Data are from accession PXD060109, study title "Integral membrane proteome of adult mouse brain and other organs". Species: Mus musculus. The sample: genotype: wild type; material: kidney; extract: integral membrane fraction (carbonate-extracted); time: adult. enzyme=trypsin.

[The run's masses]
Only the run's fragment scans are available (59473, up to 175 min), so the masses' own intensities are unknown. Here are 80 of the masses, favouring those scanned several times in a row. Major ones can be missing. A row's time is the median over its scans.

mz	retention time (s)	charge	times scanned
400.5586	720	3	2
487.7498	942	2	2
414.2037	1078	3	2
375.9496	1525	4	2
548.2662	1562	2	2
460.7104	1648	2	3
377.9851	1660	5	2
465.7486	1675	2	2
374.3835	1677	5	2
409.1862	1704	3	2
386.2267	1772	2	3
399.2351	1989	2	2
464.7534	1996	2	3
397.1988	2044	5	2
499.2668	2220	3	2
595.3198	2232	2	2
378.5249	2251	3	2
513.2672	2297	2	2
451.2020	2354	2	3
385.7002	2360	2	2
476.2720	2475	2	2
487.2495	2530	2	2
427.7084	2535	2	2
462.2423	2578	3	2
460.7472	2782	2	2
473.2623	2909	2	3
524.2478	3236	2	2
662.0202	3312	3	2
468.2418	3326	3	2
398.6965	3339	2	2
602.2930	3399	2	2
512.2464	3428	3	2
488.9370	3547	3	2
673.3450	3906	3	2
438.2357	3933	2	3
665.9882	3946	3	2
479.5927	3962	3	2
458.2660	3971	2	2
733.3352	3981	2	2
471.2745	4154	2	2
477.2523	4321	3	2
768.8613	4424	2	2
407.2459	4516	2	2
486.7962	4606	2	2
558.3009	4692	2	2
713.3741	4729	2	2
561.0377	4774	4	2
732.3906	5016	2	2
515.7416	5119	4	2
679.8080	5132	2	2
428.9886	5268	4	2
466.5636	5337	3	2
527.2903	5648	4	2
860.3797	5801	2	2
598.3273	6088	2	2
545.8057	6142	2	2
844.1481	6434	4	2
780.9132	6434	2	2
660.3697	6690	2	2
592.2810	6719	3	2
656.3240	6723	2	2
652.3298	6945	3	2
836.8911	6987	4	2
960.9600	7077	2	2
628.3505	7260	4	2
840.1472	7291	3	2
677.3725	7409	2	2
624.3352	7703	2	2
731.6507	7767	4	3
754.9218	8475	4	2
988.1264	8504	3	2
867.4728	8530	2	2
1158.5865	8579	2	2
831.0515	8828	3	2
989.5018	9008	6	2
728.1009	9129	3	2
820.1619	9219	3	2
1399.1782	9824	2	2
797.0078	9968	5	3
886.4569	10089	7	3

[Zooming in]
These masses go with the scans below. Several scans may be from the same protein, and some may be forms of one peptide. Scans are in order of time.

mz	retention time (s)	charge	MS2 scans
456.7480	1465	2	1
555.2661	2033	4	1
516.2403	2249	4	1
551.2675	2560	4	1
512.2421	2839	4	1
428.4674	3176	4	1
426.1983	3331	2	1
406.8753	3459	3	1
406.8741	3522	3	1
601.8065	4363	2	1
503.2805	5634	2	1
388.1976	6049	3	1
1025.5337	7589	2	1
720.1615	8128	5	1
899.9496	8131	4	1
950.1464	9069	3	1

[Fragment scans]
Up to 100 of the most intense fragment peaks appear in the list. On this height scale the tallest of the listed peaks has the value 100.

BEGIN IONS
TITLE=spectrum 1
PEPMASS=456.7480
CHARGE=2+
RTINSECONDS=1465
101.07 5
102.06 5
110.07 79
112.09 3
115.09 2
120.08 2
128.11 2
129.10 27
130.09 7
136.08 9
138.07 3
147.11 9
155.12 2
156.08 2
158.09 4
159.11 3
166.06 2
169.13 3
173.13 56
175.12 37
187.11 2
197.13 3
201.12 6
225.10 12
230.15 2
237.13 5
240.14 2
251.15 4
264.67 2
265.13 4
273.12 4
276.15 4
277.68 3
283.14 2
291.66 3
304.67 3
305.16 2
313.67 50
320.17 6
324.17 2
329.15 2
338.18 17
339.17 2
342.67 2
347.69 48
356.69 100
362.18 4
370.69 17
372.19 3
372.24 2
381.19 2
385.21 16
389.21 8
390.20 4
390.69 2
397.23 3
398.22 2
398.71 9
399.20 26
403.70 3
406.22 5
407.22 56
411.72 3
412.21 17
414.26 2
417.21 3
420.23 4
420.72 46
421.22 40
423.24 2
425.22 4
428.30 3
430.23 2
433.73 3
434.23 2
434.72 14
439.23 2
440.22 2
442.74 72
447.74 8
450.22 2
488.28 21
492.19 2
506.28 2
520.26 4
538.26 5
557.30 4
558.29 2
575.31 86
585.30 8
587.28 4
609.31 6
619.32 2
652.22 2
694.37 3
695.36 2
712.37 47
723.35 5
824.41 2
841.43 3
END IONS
Marked peaks:
y1 +R	175.12
y3 +VD	389.21
y4 +V	488.28
y5 +S	575.31
y6 +H	712.37
y6++	356.69
y7++ +V	406.22
b2 +TV	201.12
b3 +H	338.18
b4 +S	425.22
y1-NH3	158.09
y2-NH3	273.12
y3-NH3	372.19
y5-H2O	557.30
y5-NH3	558.29
y6-H2O++	347.69
b3-H2O	320.17
a2	173.13
precursor-H2O++	447.74
int SV-CO	159.11
int SV	187.11
int HS	225.10
int VH	237.13
int VHS	324.17
Imm-H	110.07
Imm-R-NH3	112.09
Sequences that fit:
- TVHSVVDR 0.99
Source protein: Polypeptide N-acetylgalactosaminyltransferase 11 (Galnt11, Q921L8)

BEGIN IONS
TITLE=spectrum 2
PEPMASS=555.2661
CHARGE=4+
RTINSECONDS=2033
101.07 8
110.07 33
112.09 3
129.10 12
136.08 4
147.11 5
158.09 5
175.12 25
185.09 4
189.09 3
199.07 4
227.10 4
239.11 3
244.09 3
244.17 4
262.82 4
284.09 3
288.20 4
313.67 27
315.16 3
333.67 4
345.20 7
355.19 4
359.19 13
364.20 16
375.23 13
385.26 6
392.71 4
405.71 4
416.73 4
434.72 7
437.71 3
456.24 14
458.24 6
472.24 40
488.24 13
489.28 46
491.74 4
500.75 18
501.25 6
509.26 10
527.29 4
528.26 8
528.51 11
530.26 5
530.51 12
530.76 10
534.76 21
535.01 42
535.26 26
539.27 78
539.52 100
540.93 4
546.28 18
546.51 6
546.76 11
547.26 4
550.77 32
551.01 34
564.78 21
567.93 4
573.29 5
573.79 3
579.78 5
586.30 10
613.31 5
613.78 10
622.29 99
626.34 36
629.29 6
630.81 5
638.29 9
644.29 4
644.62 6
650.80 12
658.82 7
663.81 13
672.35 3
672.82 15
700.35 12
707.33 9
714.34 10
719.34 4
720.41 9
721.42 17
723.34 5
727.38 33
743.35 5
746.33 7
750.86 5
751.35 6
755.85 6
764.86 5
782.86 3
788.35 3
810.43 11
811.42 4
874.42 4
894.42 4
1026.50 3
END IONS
Marked peaks:
y1 +R	175.12
y2 +L	288.20
y3 +S	375.23
y4 +N	489.28
y5 +H	626.34
y5++	313.67
y6 +T	727.38
y6++	364.20
y7 +M[Oxidation]	874.42
y7++	437.71
y8++ +T	488.24
y11++ +GQD	638.29
b6++	359.19
b8++ +PE	472.24
b8+++	315.16
b9++ +G	500.75
b10++ +Q	564.78
b11++ +D	622.29
b12++ +T	672.82
b13++ +M[Oxidation]	746.33
b17+++	644.29
y1-NH3	158.09
y6-H2O++	355.19
y7-CH4SO	810.43
y7-CH4SO++	405.71
y8-CH4SO++	456.24
y9-CH4SO	1026.50
y11-H2O++	629.29
b5-NH3	613.31
b6-NH3	700.35
b9-H2O++	491.74
b11-NH3++	613.78
b12-H2O++	663.81
b14-NH3++	788.35
precursor-CH4SO++++	539.27
precursor-H2O++++	550.77
precursor-NH3++++	551.01
int SP	185.09
int PE	227.10
int TH	239.11
int QD	244.09
Imm-Q	101.07
Imm-H	110.07
Imm-R-NH3	112.09
Imm-Y	136.08
precursor-CH4SO++++ isotope	539.52
b17+++ isotope	644.62
Sequences that fit:
- RRPYGSPEGQDTM[Oxidation]THNSLR 0.99
Source protein: Polypeptide N-acetylgalactosaminyltransferase 11 (Galnt11, Q921L8)

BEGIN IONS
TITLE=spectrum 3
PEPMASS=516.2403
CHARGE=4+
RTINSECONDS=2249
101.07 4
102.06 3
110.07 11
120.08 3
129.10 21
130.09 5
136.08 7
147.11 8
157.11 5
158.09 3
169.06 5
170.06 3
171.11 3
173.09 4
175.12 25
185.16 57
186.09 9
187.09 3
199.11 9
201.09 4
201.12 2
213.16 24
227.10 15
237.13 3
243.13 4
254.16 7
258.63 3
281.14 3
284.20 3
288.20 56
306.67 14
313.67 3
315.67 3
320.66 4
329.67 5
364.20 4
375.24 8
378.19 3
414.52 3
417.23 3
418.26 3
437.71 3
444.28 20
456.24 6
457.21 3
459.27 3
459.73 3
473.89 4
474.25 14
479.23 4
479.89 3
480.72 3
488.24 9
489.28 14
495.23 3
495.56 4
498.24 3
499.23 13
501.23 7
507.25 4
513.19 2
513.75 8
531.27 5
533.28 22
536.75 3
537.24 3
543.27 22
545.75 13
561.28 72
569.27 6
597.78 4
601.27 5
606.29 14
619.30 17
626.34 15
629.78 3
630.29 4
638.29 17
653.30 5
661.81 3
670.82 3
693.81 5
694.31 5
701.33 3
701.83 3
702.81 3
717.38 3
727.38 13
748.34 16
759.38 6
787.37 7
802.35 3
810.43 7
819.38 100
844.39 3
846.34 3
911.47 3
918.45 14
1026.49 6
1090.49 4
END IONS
Against scan 2, this peptide measures about 156.10 Da lighter. The peaks in common include that scan's y4, y5, y5++, y6, y6++, y7++, y8++ and y11++. Shifted by that mass, divided by the ion's charge: that scan's b6++ to 281.14 (b5++ here).
Marked peaks:
y1 +R	175.12
y2 +L	288.20
y3 +S	375.24
y4 +N	489.28
y5 +H	626.34
y5++	313.67
y6 +T	727.38
y6++	364.20
y6+++	243.13
y7++ +M[Oxidation]	437.71
y8++ +T	488.24
y9 +D	1090.49
y9++	545.75
y11++ +GQ	638.29
y12++ +E	702.81
y13+++ +P	501.23
b2 +RP	254.16
b3 +Y	417.23
b4 +G	474.25
b5 +S	561.28
b5++	281.14
b6++ +P	329.67
b7 +E	787.37
b8 +G	844.39
y1-H2O	157.11
y1-NH3	158.09
y7-CH4SO	810.43
y8-CH4SO	911.47
y8-H2O++	479.23
y9-CH4SO	1026.49
y9-CH4SO++	513.75
y9-H2O++	536.75
y9-NH3++	537.24
y10-NH3++	601.27
y11-CH4SO++	606.29
y11-NH3++	629.78
y12-CH4SO++	670.82
y12-H2O++	693.81
y12-NH3++	694.31
b2-NH3	237.13
b4-H2O	456.24
b4-NH3	457.21
b5-H2O	543.27
b6-H2O++	320.66
a5	533.28
a7	759.38
int GQ	186.09
int PE-CO	199.11
int SL	201.12
int PE	227.10
Imm-Q	101.07
Imm-E	102.06
Imm-H	110.07
Imm-Y	136.08
y11-NH3++ isotope	630.29
Sequences that fit:
- RPYGSPEGQDTM[Oxidation]THNSLR 0.99
Source protein: Polypeptide N-acetylgalactosaminyltransferase 11 (Galnt11, Q921L8)
Probable second peptide in the scan: IVAEC[Carbamidomethyl]NAVR, charge 2, m/z 516.27; its peaks: b2 213.16, b3 284.20, y4 459.27, y5 619.30, y6 748.34, y7 819.38, y8 918.45

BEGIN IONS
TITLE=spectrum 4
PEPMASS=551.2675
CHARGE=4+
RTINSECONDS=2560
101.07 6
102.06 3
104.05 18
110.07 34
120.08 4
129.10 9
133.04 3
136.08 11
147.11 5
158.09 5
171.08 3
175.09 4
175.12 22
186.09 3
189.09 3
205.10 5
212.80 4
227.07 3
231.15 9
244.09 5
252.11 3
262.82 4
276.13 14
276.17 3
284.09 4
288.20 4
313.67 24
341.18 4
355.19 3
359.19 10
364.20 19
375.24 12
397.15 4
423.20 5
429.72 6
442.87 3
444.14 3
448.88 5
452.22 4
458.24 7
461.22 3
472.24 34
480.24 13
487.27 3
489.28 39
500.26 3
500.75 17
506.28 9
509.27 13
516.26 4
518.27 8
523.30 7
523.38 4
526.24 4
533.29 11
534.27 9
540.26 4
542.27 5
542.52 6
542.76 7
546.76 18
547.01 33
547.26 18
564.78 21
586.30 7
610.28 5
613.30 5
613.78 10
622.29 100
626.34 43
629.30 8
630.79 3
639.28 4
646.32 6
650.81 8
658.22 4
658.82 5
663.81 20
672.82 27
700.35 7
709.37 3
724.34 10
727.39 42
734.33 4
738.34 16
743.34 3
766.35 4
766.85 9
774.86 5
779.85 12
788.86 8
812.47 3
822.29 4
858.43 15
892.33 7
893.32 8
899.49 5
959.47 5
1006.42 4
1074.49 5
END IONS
Relative to scan 2, this peptide measures about 15.99 Da lighter. Shared peaks include that scan's y1, y2, y3, y4, y5, y5++, y6 and y6++. Moved by the same mass, divided by the ion's charge: scan 2's b13++ to 738.34, y7 to 858.43, y7++ to 429.72, y8++ to 480.24.
Marked peaks:
y1 +R	175.12
y2 +L	288.20
y3 +S	375.24
y4 +N	489.28
y5 +H	626.34
y5++	313.67
y6 +T	727.39
y6++	364.20
y7 +M	858.43
y7++	429.72
y8 +T	959.47
y8++	480.24
y9 +D	1074.49
y13++	743.34
b6++	359.19
b8++ +PE	472.24
b9++ +G	500.75
b10++ +Q	564.78
b11++ +D	622.29
b12++ +T	672.82
b12+++	448.88
b13++ +M	738.34
b14++ +T	788.86
b14+++	526.24
y1-NH3	158.09
y6-H2O	709.37
y6-H2O++	355.19
y13-H2O++	734.33
b6-NH3	700.35
b11-NH3++	613.78
b12-H2O++	663.81
b14-H2O++	779.85
precursor-H2O++++	546.76
precursor-NH3++++	547.01
int GQ	186.09
int QD	244.09
int HN	252.11
int HNSL	452.22
Imm-Q	101.07
Imm-E	102.06
Imm-M	104.05
Imm-H	110.07
Imm-Y	136.08
precursor-NH3++++ isotope	547.26
Sequences that fit:
- RRPYGSPEGQDTMTHNSLR 0.99
Source protein: Polypeptide N-acetylgalactosaminyltransferase 11 (Galnt11, Q921L8)

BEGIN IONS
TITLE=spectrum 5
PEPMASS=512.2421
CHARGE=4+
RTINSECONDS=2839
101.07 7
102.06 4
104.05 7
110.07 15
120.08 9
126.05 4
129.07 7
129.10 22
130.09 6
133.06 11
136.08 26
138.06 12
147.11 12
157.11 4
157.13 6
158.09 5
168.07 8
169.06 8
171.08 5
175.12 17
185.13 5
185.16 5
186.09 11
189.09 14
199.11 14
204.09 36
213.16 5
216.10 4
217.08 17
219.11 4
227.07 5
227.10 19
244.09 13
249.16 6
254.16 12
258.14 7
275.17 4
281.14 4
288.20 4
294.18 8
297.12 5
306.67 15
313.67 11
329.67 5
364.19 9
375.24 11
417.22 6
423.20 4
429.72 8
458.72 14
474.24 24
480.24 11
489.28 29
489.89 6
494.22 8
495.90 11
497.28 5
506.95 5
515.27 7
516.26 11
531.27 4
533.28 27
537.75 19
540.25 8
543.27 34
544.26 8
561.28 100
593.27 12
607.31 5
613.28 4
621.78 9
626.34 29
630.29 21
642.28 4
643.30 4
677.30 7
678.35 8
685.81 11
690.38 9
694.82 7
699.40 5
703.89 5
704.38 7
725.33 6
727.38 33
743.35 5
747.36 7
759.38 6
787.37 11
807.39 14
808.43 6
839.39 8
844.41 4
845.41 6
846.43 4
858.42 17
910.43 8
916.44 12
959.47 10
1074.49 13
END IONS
Compared with scan 3, the neutral mass is about 15.99 Da lighter. Shared peaks include that scan's y1, y2, y3, y4, y5, y5++, y6 and y6++. Shifted by that mass, divided by the ion's charge: that scan's y7++ to 429.72, y8++ to 480.24, y9 to 1074.49, y9++ to 537.75, y11++ to 630.29.
Marked peaks:
y1 +R	175.12
y2 +L	288.20
y3 +S	375.24
y4 +N	489.28
y5 +H	626.34
y5++	313.67
y6 +T	727.38
y6++	364.19
y7 +M	858.42
y7++	429.72
y8 +T	959.47
y8++	480.24
y9 +D	1074.49
y9++	537.75
y11++ +GQ	630.29
y12++ +E	694.82
y13++ +P	743.35
y13+++	495.90
b2 +RP	254.16
b3 +Y	417.22
b4 +G	474.24
b5 +S	561.28
b5++	281.14
b6++ +P	329.67
b7 +E	787.37
y1-H2O	157.11
y1-NH3	158.09
y10-NH3++	593.27
y11-NH3++	621.78
y12-H2O++	685.81
b5-H2O	543.27
a5	533.28
a7	759.38
int DT-CO	189.09
int PE-CO	199.11
int QD-CO	216.10
int DT	217.08
int PE	227.10
int QD	244.09
Imm-Q	101.07
Imm-E	102.06
Imm-M	104.05
Imm-H	110.07
Imm-Y	136.08
Sequences that fit:
- RPYGSPEGQDTMTHNSLR 0.99
Source protein: Polypeptide N-acetylgalactosaminyltransferase 11 (Galnt11, Q921L8)

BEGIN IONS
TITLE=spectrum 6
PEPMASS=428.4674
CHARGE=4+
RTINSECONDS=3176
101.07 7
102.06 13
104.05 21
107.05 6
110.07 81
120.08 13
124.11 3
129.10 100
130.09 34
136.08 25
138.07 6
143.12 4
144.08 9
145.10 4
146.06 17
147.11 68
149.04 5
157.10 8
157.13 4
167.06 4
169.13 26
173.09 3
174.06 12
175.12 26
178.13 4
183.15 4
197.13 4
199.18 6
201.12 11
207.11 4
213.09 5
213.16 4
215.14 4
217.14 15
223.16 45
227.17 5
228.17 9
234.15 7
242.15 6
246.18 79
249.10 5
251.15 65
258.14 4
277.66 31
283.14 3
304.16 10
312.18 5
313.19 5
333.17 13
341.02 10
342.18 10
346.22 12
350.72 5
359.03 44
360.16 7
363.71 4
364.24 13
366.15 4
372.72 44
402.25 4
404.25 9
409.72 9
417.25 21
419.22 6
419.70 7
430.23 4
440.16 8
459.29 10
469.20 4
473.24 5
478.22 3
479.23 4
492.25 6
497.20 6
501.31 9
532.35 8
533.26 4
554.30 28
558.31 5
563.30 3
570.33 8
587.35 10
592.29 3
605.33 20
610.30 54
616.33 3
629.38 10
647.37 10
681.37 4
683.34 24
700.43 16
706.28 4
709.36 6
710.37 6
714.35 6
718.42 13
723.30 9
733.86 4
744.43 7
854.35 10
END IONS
Marked peaks:
y1 +K	147.11
y2 +S	234.15
y4 +GL	404.25
y5 +K	532.35
y6 +D	647.37
y7 +P	744.43
y7++	372.72
y8++ +D	430.23
y13++	733.86
y14+++ +M	533.26
y1-H2O	129.10
y1-NH3	130.09
y7-H2O++	363.71
a2	217.14
int GLS	258.14
int NNH	366.15
Imm-E	102.06
Imm-M	104.05
Imm-H	110.07
Sequences that fit:
- LMNNHIEDPDKGLSK 0.99
Source protein: Polypeptide N-acetylgalactosaminyltransferase 11 (Galnt11, Q921L8)

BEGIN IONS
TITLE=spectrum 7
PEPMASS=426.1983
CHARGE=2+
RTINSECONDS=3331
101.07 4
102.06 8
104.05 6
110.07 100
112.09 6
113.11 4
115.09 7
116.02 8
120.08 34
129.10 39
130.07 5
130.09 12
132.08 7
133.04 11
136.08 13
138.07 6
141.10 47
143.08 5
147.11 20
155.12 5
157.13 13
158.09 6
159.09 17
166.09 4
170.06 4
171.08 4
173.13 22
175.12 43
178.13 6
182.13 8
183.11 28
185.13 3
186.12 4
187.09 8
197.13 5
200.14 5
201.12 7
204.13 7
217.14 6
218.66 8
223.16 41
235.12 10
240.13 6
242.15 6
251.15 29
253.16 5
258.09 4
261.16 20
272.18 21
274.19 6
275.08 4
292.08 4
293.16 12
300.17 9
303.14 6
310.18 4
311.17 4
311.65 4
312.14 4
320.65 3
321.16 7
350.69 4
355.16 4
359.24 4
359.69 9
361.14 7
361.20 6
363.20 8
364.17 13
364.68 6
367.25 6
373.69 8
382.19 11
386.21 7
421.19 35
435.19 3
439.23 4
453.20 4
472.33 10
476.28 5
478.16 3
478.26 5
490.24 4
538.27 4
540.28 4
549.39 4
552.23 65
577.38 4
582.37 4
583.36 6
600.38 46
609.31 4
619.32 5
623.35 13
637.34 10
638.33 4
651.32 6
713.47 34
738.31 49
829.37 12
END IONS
Marked peaks:
y1 +K	147.11
y2 +G	204.13
y3 +G	261.16
y4 +C[Carbamidomethyl]	421.19
y5 +M	552.23
y6 +W	738.31
b2 +IW	300.17
y1-H2O	129.10
y1-NH3	130.09
y2-H2O	186.12
y6-NH3++	361.14
a2	272.18
int C[Carbamidomethyl]GG	275.08
int WMC[Carbamidomethyl]	478.16
Imm-M	104.05
Imm-C(cam)	133.04
Imm-W	159.09
Sequences that fit:
- IWMC[Carbamidomethyl]GGK 0.99
Source protein: Polypeptide N-acetylgalactosaminyltransferase 11 (Galnt11, Q921L8)

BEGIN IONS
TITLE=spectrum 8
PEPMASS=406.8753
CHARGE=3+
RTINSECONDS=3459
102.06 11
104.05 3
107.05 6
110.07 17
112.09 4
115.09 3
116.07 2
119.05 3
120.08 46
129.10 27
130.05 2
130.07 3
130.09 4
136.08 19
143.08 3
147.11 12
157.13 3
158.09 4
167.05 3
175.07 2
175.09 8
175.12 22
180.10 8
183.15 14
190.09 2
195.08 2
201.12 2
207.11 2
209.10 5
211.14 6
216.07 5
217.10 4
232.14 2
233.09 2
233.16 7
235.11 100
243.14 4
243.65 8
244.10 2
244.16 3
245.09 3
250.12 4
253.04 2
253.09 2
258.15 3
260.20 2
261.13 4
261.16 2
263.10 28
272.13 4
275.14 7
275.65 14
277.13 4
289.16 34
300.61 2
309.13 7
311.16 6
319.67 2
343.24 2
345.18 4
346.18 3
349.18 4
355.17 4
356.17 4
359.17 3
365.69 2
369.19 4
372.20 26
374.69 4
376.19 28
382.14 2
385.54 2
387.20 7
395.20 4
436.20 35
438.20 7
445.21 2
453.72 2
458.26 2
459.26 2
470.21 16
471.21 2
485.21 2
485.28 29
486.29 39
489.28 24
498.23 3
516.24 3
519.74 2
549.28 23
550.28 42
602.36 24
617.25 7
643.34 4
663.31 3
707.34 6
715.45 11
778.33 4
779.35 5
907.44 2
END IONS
Marked peaks:
y1 +R	175.12
y2 +N	289.16
y3 +S	376.19
y4 +I	489.28
y5 +L	602.36
b2 +HA	209.10
b3 +F	356.17
b4 +N	470.21
b5 +M[Oxidation]	617.25
b5++	309.13
y1-NH3	158.09
y2-NH3	272.13
y3-NH3	359.17
b5-NH3++	300.61
Imm-M	104.05
Imm-H	110.07
Imm-R-NH3	112.09
Imm-F	120.08
Sequences that fit:
- HAFNM[Oxidation]LISNR 0.90
Source protein: Polypeptide N-acetylgalactosaminyltransferase 11 (Galnt11, Q921L8)

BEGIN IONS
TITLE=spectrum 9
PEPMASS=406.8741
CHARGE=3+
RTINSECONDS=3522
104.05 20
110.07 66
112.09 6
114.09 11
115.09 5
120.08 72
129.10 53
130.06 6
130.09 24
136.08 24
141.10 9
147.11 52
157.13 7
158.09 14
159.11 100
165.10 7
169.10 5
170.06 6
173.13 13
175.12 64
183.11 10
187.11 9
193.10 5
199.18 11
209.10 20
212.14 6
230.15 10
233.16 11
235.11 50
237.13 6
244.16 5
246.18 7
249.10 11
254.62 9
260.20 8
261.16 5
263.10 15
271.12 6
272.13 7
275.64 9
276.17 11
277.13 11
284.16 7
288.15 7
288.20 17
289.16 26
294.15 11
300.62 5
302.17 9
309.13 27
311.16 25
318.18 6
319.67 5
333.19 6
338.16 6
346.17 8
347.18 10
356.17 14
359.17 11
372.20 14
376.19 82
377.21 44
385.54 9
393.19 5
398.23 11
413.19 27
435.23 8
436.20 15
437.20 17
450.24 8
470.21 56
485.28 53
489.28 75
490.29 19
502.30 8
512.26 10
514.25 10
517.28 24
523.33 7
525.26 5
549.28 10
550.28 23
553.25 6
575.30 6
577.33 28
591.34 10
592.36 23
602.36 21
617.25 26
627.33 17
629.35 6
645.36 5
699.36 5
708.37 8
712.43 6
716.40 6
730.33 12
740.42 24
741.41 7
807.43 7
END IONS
Same precursor as scan 8. The peaks in common include that scan's b4, b5, b5++, y1, y2, y3, y4 and y5.
Marked peaks:
y1 +R	175.12
y2 +N	289.16
y3 +S	376.19
y4 +I	489.28
y5 +L	602.36
b2 +HA	209.10
b3 +F	356.17
b4 +N	470.21
b5 +M[Oxidation]	617.25
b5++	309.13
b6 +L	730.33
y1-NH3	158.09
y2-NH3	272.13
y3-NH3	359.17
b3-H2O	338.16
b5-CH4SO	553.25
b5-NH3++	300.62
precursor-CH4SO+++	385.54
Imm-M	104.05
Imm-H	110.07
Imm-R-NH3	112.09
Imm-F	120.08
Sequences that fit:
- HAFNM[Oxidation]LISNR 0.99
Source protein: Polypeptide N-acetylgalactosaminyltransferase 11 (Galnt11, Q921L8)

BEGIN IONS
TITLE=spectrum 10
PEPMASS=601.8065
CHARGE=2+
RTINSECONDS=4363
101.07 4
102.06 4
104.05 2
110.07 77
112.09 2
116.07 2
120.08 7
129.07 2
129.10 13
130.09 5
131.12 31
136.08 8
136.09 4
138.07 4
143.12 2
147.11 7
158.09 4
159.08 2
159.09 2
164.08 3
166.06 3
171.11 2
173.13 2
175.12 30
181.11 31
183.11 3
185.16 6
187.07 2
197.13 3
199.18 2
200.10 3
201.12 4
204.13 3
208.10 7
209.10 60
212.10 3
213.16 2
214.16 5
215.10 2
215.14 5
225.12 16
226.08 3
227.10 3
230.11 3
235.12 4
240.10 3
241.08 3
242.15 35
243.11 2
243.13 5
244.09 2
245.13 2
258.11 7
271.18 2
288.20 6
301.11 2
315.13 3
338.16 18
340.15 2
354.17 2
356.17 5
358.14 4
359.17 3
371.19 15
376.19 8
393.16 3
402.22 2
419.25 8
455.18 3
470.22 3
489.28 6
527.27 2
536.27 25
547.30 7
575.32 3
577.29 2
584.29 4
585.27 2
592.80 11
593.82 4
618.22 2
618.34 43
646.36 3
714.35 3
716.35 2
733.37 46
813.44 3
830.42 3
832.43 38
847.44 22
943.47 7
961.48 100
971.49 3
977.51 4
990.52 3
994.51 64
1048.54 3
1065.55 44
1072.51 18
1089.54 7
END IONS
Against scan 9, this peptide measures about 16.00 Da lighter. The peaks in common include that scan's b2, b3, b4, y1, y3 and y4.
Marked peaks:
y1 +R	175.12
y3 +SN	376.19
y4 +I	489.28
y7 +NML	847.44
y8 +F	994.51
y9 +A	1065.55
b2 +HA	209.10
b3 +F	356.17
b4 +N	470.22
y1-NH3	158.09
y3-NH3	359.17
y7-NH3	830.42
b3-H2O	338.16
a2	181.11
precursor-H2O++	592.80
int FNM	393.16
Imm-M	104.05
Imm-H	110.07
Imm-R-NH3	112.09
Imm-F	120.08
Sequences that fit:
- HAFNMLISNR 0.99
Source protein: Polypeptide N-acetylgalactosaminyltransferase 11 (Galnt11, Q921L8)

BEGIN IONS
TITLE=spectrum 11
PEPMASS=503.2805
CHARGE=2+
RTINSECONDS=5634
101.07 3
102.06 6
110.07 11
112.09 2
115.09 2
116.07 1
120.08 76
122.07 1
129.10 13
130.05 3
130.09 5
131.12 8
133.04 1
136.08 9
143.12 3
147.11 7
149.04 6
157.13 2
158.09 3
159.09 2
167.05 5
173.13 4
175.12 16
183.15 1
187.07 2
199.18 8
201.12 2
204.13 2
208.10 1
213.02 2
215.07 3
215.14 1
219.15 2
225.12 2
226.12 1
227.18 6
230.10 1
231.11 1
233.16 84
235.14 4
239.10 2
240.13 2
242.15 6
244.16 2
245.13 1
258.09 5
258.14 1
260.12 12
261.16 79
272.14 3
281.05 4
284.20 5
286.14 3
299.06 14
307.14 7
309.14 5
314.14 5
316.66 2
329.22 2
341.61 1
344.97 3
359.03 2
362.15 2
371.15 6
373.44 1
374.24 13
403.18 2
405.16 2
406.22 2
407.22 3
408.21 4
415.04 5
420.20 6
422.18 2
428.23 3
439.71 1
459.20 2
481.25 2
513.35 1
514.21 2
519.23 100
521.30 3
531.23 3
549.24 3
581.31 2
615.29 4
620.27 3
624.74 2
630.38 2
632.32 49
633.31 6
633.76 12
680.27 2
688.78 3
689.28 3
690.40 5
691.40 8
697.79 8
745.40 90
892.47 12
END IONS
Marked peaks:
y1 +R	175.12
y3 +C[Carbamidomethyl]S	422.18
y4 +P	519.23
y4++	260.12
y5 +L	632.32
y5++	316.66
y6 +I	745.40
y7 +F	892.47
b2 +LF	261.16
b3 +I	374.24
y1-NH3	158.09
y2-NH3	245.13
y3-NH3	405.16
y5-NH3	615.29
a2	233.16
int IL-CO	199.18
int IL	227.18
int PC[Carbamidomethyl]-CO	230.10
int PC[Carbamidomethyl]	258.09
Imm-R-NH3	112.09
Imm-F	120.08
Imm-C(cam)	133.04
Sequences that fit:
- LFILPC[Carbamidomethyl]SR 0.99
Source protein: Polypeptide N-acetylgalactosaminyltransferase 11 (Galnt11, Q921L8) (or a close relative)

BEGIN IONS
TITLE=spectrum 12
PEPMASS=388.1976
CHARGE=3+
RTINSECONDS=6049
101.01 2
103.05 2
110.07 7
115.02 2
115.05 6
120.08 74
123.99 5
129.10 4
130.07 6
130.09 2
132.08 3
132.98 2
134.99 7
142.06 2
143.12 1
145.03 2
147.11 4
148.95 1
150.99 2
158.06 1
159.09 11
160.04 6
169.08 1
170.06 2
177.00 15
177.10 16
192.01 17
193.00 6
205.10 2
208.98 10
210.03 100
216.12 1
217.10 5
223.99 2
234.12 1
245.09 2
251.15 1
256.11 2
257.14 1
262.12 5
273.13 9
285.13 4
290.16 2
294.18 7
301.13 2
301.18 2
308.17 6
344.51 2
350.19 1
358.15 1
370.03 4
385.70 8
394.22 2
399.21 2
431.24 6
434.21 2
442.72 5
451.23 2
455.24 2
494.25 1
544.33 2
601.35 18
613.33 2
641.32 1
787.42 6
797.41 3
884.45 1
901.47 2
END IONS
Marked peaks:
y1 +K	147.11
y2 +F	294.18
y3 +H	431.24
y3++	216.12
y4 +L	544.33
y5 +G	601.35
y5++	301.18
y6 +W	787.42
y6++	394.22
y7 +N	901.47
y7++	451.23
y8+++ +F	350.19
b2 +GG	115.05
b3 +F	262.12
y1-H2O	129.10
y1-NH3	130.09
y6-NH3++	385.70
y7-NH3	884.45
y7-NH3++	442.72
b4-H2O	358.15
a3	234.12
int GLH	308.17
int GLHF	455.24
int WGLH	494.25
Imm-H	110.07
Imm-F	120.08
Imm-W	159.09
Sequences that fit:
- GGFNWGLHFK 0.99
Source protein: Polypeptide N-acetylgalactosaminyltransferase 11 (Galnt11, Q921L8)

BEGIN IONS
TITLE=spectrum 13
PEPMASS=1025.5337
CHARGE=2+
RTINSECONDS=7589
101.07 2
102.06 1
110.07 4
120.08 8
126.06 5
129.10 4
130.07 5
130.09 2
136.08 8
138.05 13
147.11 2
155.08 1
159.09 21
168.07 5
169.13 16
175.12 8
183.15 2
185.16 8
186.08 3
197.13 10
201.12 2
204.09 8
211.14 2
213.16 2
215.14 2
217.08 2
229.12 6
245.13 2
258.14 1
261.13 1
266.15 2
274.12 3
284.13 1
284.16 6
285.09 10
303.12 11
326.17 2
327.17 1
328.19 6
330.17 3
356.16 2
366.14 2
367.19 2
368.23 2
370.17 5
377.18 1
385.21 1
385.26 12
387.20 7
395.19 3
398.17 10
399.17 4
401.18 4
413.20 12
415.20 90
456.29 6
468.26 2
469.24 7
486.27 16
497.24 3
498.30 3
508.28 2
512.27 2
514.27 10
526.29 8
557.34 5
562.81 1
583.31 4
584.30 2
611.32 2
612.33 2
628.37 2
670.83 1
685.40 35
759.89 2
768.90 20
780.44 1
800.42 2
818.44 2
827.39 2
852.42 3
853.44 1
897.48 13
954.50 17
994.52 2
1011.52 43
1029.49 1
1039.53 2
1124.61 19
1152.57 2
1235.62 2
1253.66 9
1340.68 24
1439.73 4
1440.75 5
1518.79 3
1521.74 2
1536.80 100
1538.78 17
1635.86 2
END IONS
Marked peaks:
y1 +R	175.12
y3 +PI	385.26
y4 +A	456.29
y5 +T	557.34
y6 +A	628.37
y7 +G	685.40
y8 +D	800.42
y9 +P	897.48
y10 +G	954.50
y11 +G	1011.52
y12 +L	1124.61
y12++	562.81
y13 +E	1253.66
y14 +S	1340.68
y15 +V	1439.73
y16 +P	1536.80
y16++	768.90
y17 +V	1635.86
y17++	818.44
b3 +WDL	415.20
b4 +V	514.27
b5 +P	611.32
y3-NH3	368.23
y10-NH3++	469.24
y16-H2O	1518.79
y16-H2O++	759.89
a2	274.12
a3	387.20
a4	486.27
int GP	155.08
int VP-CO	169.13
int PI-CO	183.15
int LV-CO	185.16
int VP	197.13
int DL-CO	201.12
int PI	211.14
int LV	213.16
int SE	217.08
int DL	229.12
int PVS-H2O	266.15
int PVS	284.16
int DLV	328.19
int SEL	330.17
int PVSE	413.20
int PVSEL	526.29
int PVSELG	583.31
Imm-E	102.06
Imm-W	159.09
Sequences that fit:
- WDLVPVSELGGPDGATAPIR 0.99
Source protein: Polypeptide N-acetylgalactosaminyltransferase 11 (Galnt11, Q921L8)

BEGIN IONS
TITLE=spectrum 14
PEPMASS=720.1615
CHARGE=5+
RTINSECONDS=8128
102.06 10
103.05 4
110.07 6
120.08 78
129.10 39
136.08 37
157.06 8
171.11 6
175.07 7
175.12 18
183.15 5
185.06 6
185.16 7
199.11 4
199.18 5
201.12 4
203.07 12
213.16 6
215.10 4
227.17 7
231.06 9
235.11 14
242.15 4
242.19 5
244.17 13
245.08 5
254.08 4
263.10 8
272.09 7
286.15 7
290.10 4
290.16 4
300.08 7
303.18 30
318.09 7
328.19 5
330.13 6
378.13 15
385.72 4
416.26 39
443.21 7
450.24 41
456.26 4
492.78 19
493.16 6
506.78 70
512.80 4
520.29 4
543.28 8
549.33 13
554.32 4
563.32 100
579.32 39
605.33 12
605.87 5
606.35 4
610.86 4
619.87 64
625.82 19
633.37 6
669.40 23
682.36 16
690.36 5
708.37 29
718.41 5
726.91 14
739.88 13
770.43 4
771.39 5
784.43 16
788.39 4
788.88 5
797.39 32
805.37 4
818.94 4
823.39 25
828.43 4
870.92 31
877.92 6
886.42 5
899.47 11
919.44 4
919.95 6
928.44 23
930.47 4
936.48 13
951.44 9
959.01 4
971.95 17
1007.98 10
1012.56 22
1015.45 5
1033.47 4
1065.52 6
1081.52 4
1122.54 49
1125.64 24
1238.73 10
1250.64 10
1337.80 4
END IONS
Marked peaks:
y1 +R	175.12
y2 +Q	303.18
y3 +I	416.26
y4 +Y	579.32
y4++	290.16
y5 +E	708.37
y6 +D	823.39
y7 +L	936.48
y8 +E	1065.52
y9 +G	1122.54
y10 +K	1250.64
y10++	625.82
y11++ +L	682.36
y12++ +D	739.88
y13++ +D	797.39
y14++ +F	870.92
y15++ +D	928.44
y16++ +S	971.95
b2 +TP	199.11
b5 +AHL	520.29
b6 +L	633.37
b7 +H	770.43
b7++	385.72
b8 +E	899.47
b8++	450.24
b9 +I	1012.56
b9++	506.78
b10 +I	1125.64
b10++	563.32
b11 +L	1238.73
b11++	619.87
b12 +V	1337.80
b12++	669.40
b13++ +D	726.91
b14++ +D	784.43
y2-NH3	286.15
y5-H2O	690.36
y7-NH3	919.44
y13-H2O++	788.39
y13-NH3++	788.88
b10-H2O++	554.32
b11-H2O++	610.86
b15-H2O++	818.94
a2	171.11
a3	242.15
int SS-H2O	157.06
int SS	175.07
int DS-H2O	185.06
int LV-CO	185.16
int LL-CO	199.18
int DS	203.07
int LV	213.16
int VD	215.10
int LL	227.17
int DD	231.06
int DF-CO	235.11
int LK	242.19
int DE	245.08
int DF	263.10
int DSS-H2O	272.09
int DSS	290.10
int DDS-H2O	300.08
int DDS	318.09
int LVD	328.19
int VDD	330.13
int DFD	378.13
int LVDD	443.21
int DFDD	493.16
Imm-E	102.06
Imm-H	110.07
Imm-F	120.08
Imm-Y	136.08
Sequences that fit:
- TPAHLLHEIILVDDSSDFDDLKGELDEYIQR 0.99
Source protein: Polypeptide N-acetylgalactosaminyltransferase 11 (Galnt11, Q921L8)

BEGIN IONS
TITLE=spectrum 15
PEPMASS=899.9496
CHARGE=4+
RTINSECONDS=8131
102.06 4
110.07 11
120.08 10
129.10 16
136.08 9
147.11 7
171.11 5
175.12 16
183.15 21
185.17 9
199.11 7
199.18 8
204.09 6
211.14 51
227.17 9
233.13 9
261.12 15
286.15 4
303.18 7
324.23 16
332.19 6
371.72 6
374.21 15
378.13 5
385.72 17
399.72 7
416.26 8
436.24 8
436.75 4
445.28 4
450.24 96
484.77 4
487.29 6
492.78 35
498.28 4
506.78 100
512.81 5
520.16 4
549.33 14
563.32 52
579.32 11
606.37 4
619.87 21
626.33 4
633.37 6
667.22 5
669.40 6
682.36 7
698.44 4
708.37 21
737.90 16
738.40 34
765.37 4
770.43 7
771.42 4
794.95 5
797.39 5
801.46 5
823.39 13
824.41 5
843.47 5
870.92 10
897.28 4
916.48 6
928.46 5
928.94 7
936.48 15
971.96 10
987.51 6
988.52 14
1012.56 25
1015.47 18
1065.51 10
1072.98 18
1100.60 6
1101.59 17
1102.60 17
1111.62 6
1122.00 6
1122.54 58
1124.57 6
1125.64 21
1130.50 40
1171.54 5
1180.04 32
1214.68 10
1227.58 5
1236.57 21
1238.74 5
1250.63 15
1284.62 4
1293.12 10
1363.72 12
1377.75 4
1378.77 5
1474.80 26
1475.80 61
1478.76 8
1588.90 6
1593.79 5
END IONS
Same neutral mass as scan 14, in a different charge state and at about the same time. The peaks in common include scan 14's y6, y7, y9, y10, y11++, y13++, y14++ and y16++.
Marked peaks:
y1 +R	175.12
y2 +Q	303.18
y3 +I	416.26
y4 +Y	579.32
y5 +E	708.37
y6 +D	823.39
y7 +L	936.48
y9 +GE	1122.54
y10 +K	1250.63
y11 +L	1363.72
y11++	682.36
y12 +D	1478.76
y13 +D	1593.79
y13++	797.39
y14++ +F	870.92
y16++ +SD	971.96
y17++ +S	1015.47
y18++ +D	1072.98
y19++ +D	1130.50
y20++ +V	1180.04
y21++ +L	1236.57
y22++ +I	1293.12
b2 +TP	199.11
b6	633.37
b7 +H	770.43
b7++	385.72
b8++ +E	450.24
b9 +I	1012.56
b9++	506.78
b10 +I	1125.64
b10++	563.32
b11 +L	1238.74
b11++	619.87
b12++ +V	669.40
y2-NH3	286.15
y21-H2O++	1227.58
a2	171.11
int LL-CO	199.18
int LL	227.17
int DFD	378.13
Imm-E	102.06
Imm-H	110.07
Imm-F	120.08
Imm-Y	136.08
Sequences that fit:
- TPAHLLHEIILVDDSSDFDDLKGELDEYIQR 0.99
Source protein: Polypeptide N-acetylgalactosaminyltransferase 11 (Galnt11, Q921L8)
Probable second peptide in the scan: LPIPYILADNLELNAK, charge 2, m/z 899.01; its peaks: y1 147.11, b2 211.14, b3 324.23, y3 332.19, y4 445.28, y9 987.51

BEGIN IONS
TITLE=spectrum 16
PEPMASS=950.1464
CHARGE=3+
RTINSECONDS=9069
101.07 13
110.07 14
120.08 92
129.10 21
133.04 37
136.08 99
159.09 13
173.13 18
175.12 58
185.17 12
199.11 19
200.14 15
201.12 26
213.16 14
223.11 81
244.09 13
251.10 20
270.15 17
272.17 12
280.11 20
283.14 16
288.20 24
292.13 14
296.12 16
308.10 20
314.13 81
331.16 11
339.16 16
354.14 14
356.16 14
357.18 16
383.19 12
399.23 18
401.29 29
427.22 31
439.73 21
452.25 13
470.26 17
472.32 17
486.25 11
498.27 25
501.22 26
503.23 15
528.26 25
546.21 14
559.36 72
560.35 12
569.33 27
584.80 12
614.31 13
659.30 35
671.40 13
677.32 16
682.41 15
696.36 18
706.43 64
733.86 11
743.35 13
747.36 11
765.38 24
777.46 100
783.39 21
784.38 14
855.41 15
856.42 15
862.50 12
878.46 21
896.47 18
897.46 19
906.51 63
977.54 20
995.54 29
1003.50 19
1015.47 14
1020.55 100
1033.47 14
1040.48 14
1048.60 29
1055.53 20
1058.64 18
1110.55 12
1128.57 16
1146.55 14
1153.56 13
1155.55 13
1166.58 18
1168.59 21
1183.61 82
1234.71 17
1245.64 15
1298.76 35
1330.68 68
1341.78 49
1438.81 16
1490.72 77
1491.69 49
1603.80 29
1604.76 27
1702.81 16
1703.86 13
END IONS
Marked peaks:
y1 +R	175.12
y2 +L	288.20
y3 +L	401.29
y4 +A	472.32
y5 +S	559.36
y6 +F	706.43
y7 +A	777.46
y8 +E	906.51
y9 +N	1020.55
y10 +Y	1183.61
y11 +F	1330.68
y12 +C[Carbamidomethyl]	1490.72
y13 +I	1603.80
b2 +SY	251.10
b6	677.32
b10	1033.47
b11 +I	1146.55
b12 +V	1245.64
y9-NH3	1003.50
y10-NH3	1166.58
b5-H2O	546.21
b6-H2O	659.30
b10-H2O	1015.47
b11-H2O	1128.57
a2	223.11
int SI-CO	173.13
int IV-CO	185.17
int PT	199.11
int SI	201.12
int IV	213.16
int NE	244.09
int PTA	270.15
int C[Carbamidomethyl]F-CO	280.11
int PTD-H2O	296.12
int C[Carbamidomethyl]F	308.10
int PTD	314.13
int PTAS	357.18
int PTDL	427.22
int PTASI	470.26
int PTASIV	569.33
Imm-F	120.08
Imm-C(cam)	133.04
Imm-Y	136.08
Sequences that fit:
- SYPTDLPTASIVIC[Carbamidomethyl]FYNEAFSALLR 0.99
Source protein: Polypeptide N-acetylgalactosaminyltransferase 11 (Galnt11, Q921L8)

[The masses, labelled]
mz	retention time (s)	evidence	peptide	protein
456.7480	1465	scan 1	TVHSVVDR	Galnt11
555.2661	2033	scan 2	RRPYGSPEGQDTM[Oxidation]THNSLR	Galnt11
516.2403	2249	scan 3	RPYGSPEGQDTM[Oxidation]THNSLR	Galnt11
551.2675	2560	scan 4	RRPYGSPEGQDTMTHNSLR	Galnt11
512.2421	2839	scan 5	RPYGSPEGQDTMTHNSLR	Galnt11
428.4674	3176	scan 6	LMNNHIEDPDKGLSK	Galnt11
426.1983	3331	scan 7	IWMC[Carbamidomethyl]GGK	Galnt11
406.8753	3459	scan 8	HAFNM[Oxidation]LISNR	Galnt11
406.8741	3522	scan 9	HAFNM[Oxidation]LISNR	Galnt11
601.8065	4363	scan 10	HAFNMLISNR	Galnt11
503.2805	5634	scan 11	LFILPC[Carbamidomethyl]SR	Galnt11 (or a close relative)
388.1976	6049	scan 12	GGFNWGLHFK	Galnt11
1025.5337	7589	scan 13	WDLVPVSELGGPDGATAPIR	Galnt11
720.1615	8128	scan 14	TPAHLLHEIILVDDSSDFDDLKGELDEYIQR	Galnt11
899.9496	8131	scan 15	TPAHLLHEIILVDDSSDFDDLKGELDEYIQR	Galnt11
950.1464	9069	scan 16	SYPTDLPTASIVIC[Carbamidomethyl]FYNEAFSALLR	Galnt11

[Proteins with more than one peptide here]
- Scans 1, 2, 3, 4, 5, 6, 7, 8, 9, 10, 11, 12, 13, 14, 15 and 16: 11 peptides of Polypeptide N-acetylgalactosaminyltransferase 11 (Galnt11, Q921L8). These scans cover residues 79-93, 117-126, 145-208, 292-321, 361-375 and 383-401 of its 608 residues. 1 of the peptides could also come from a close relative.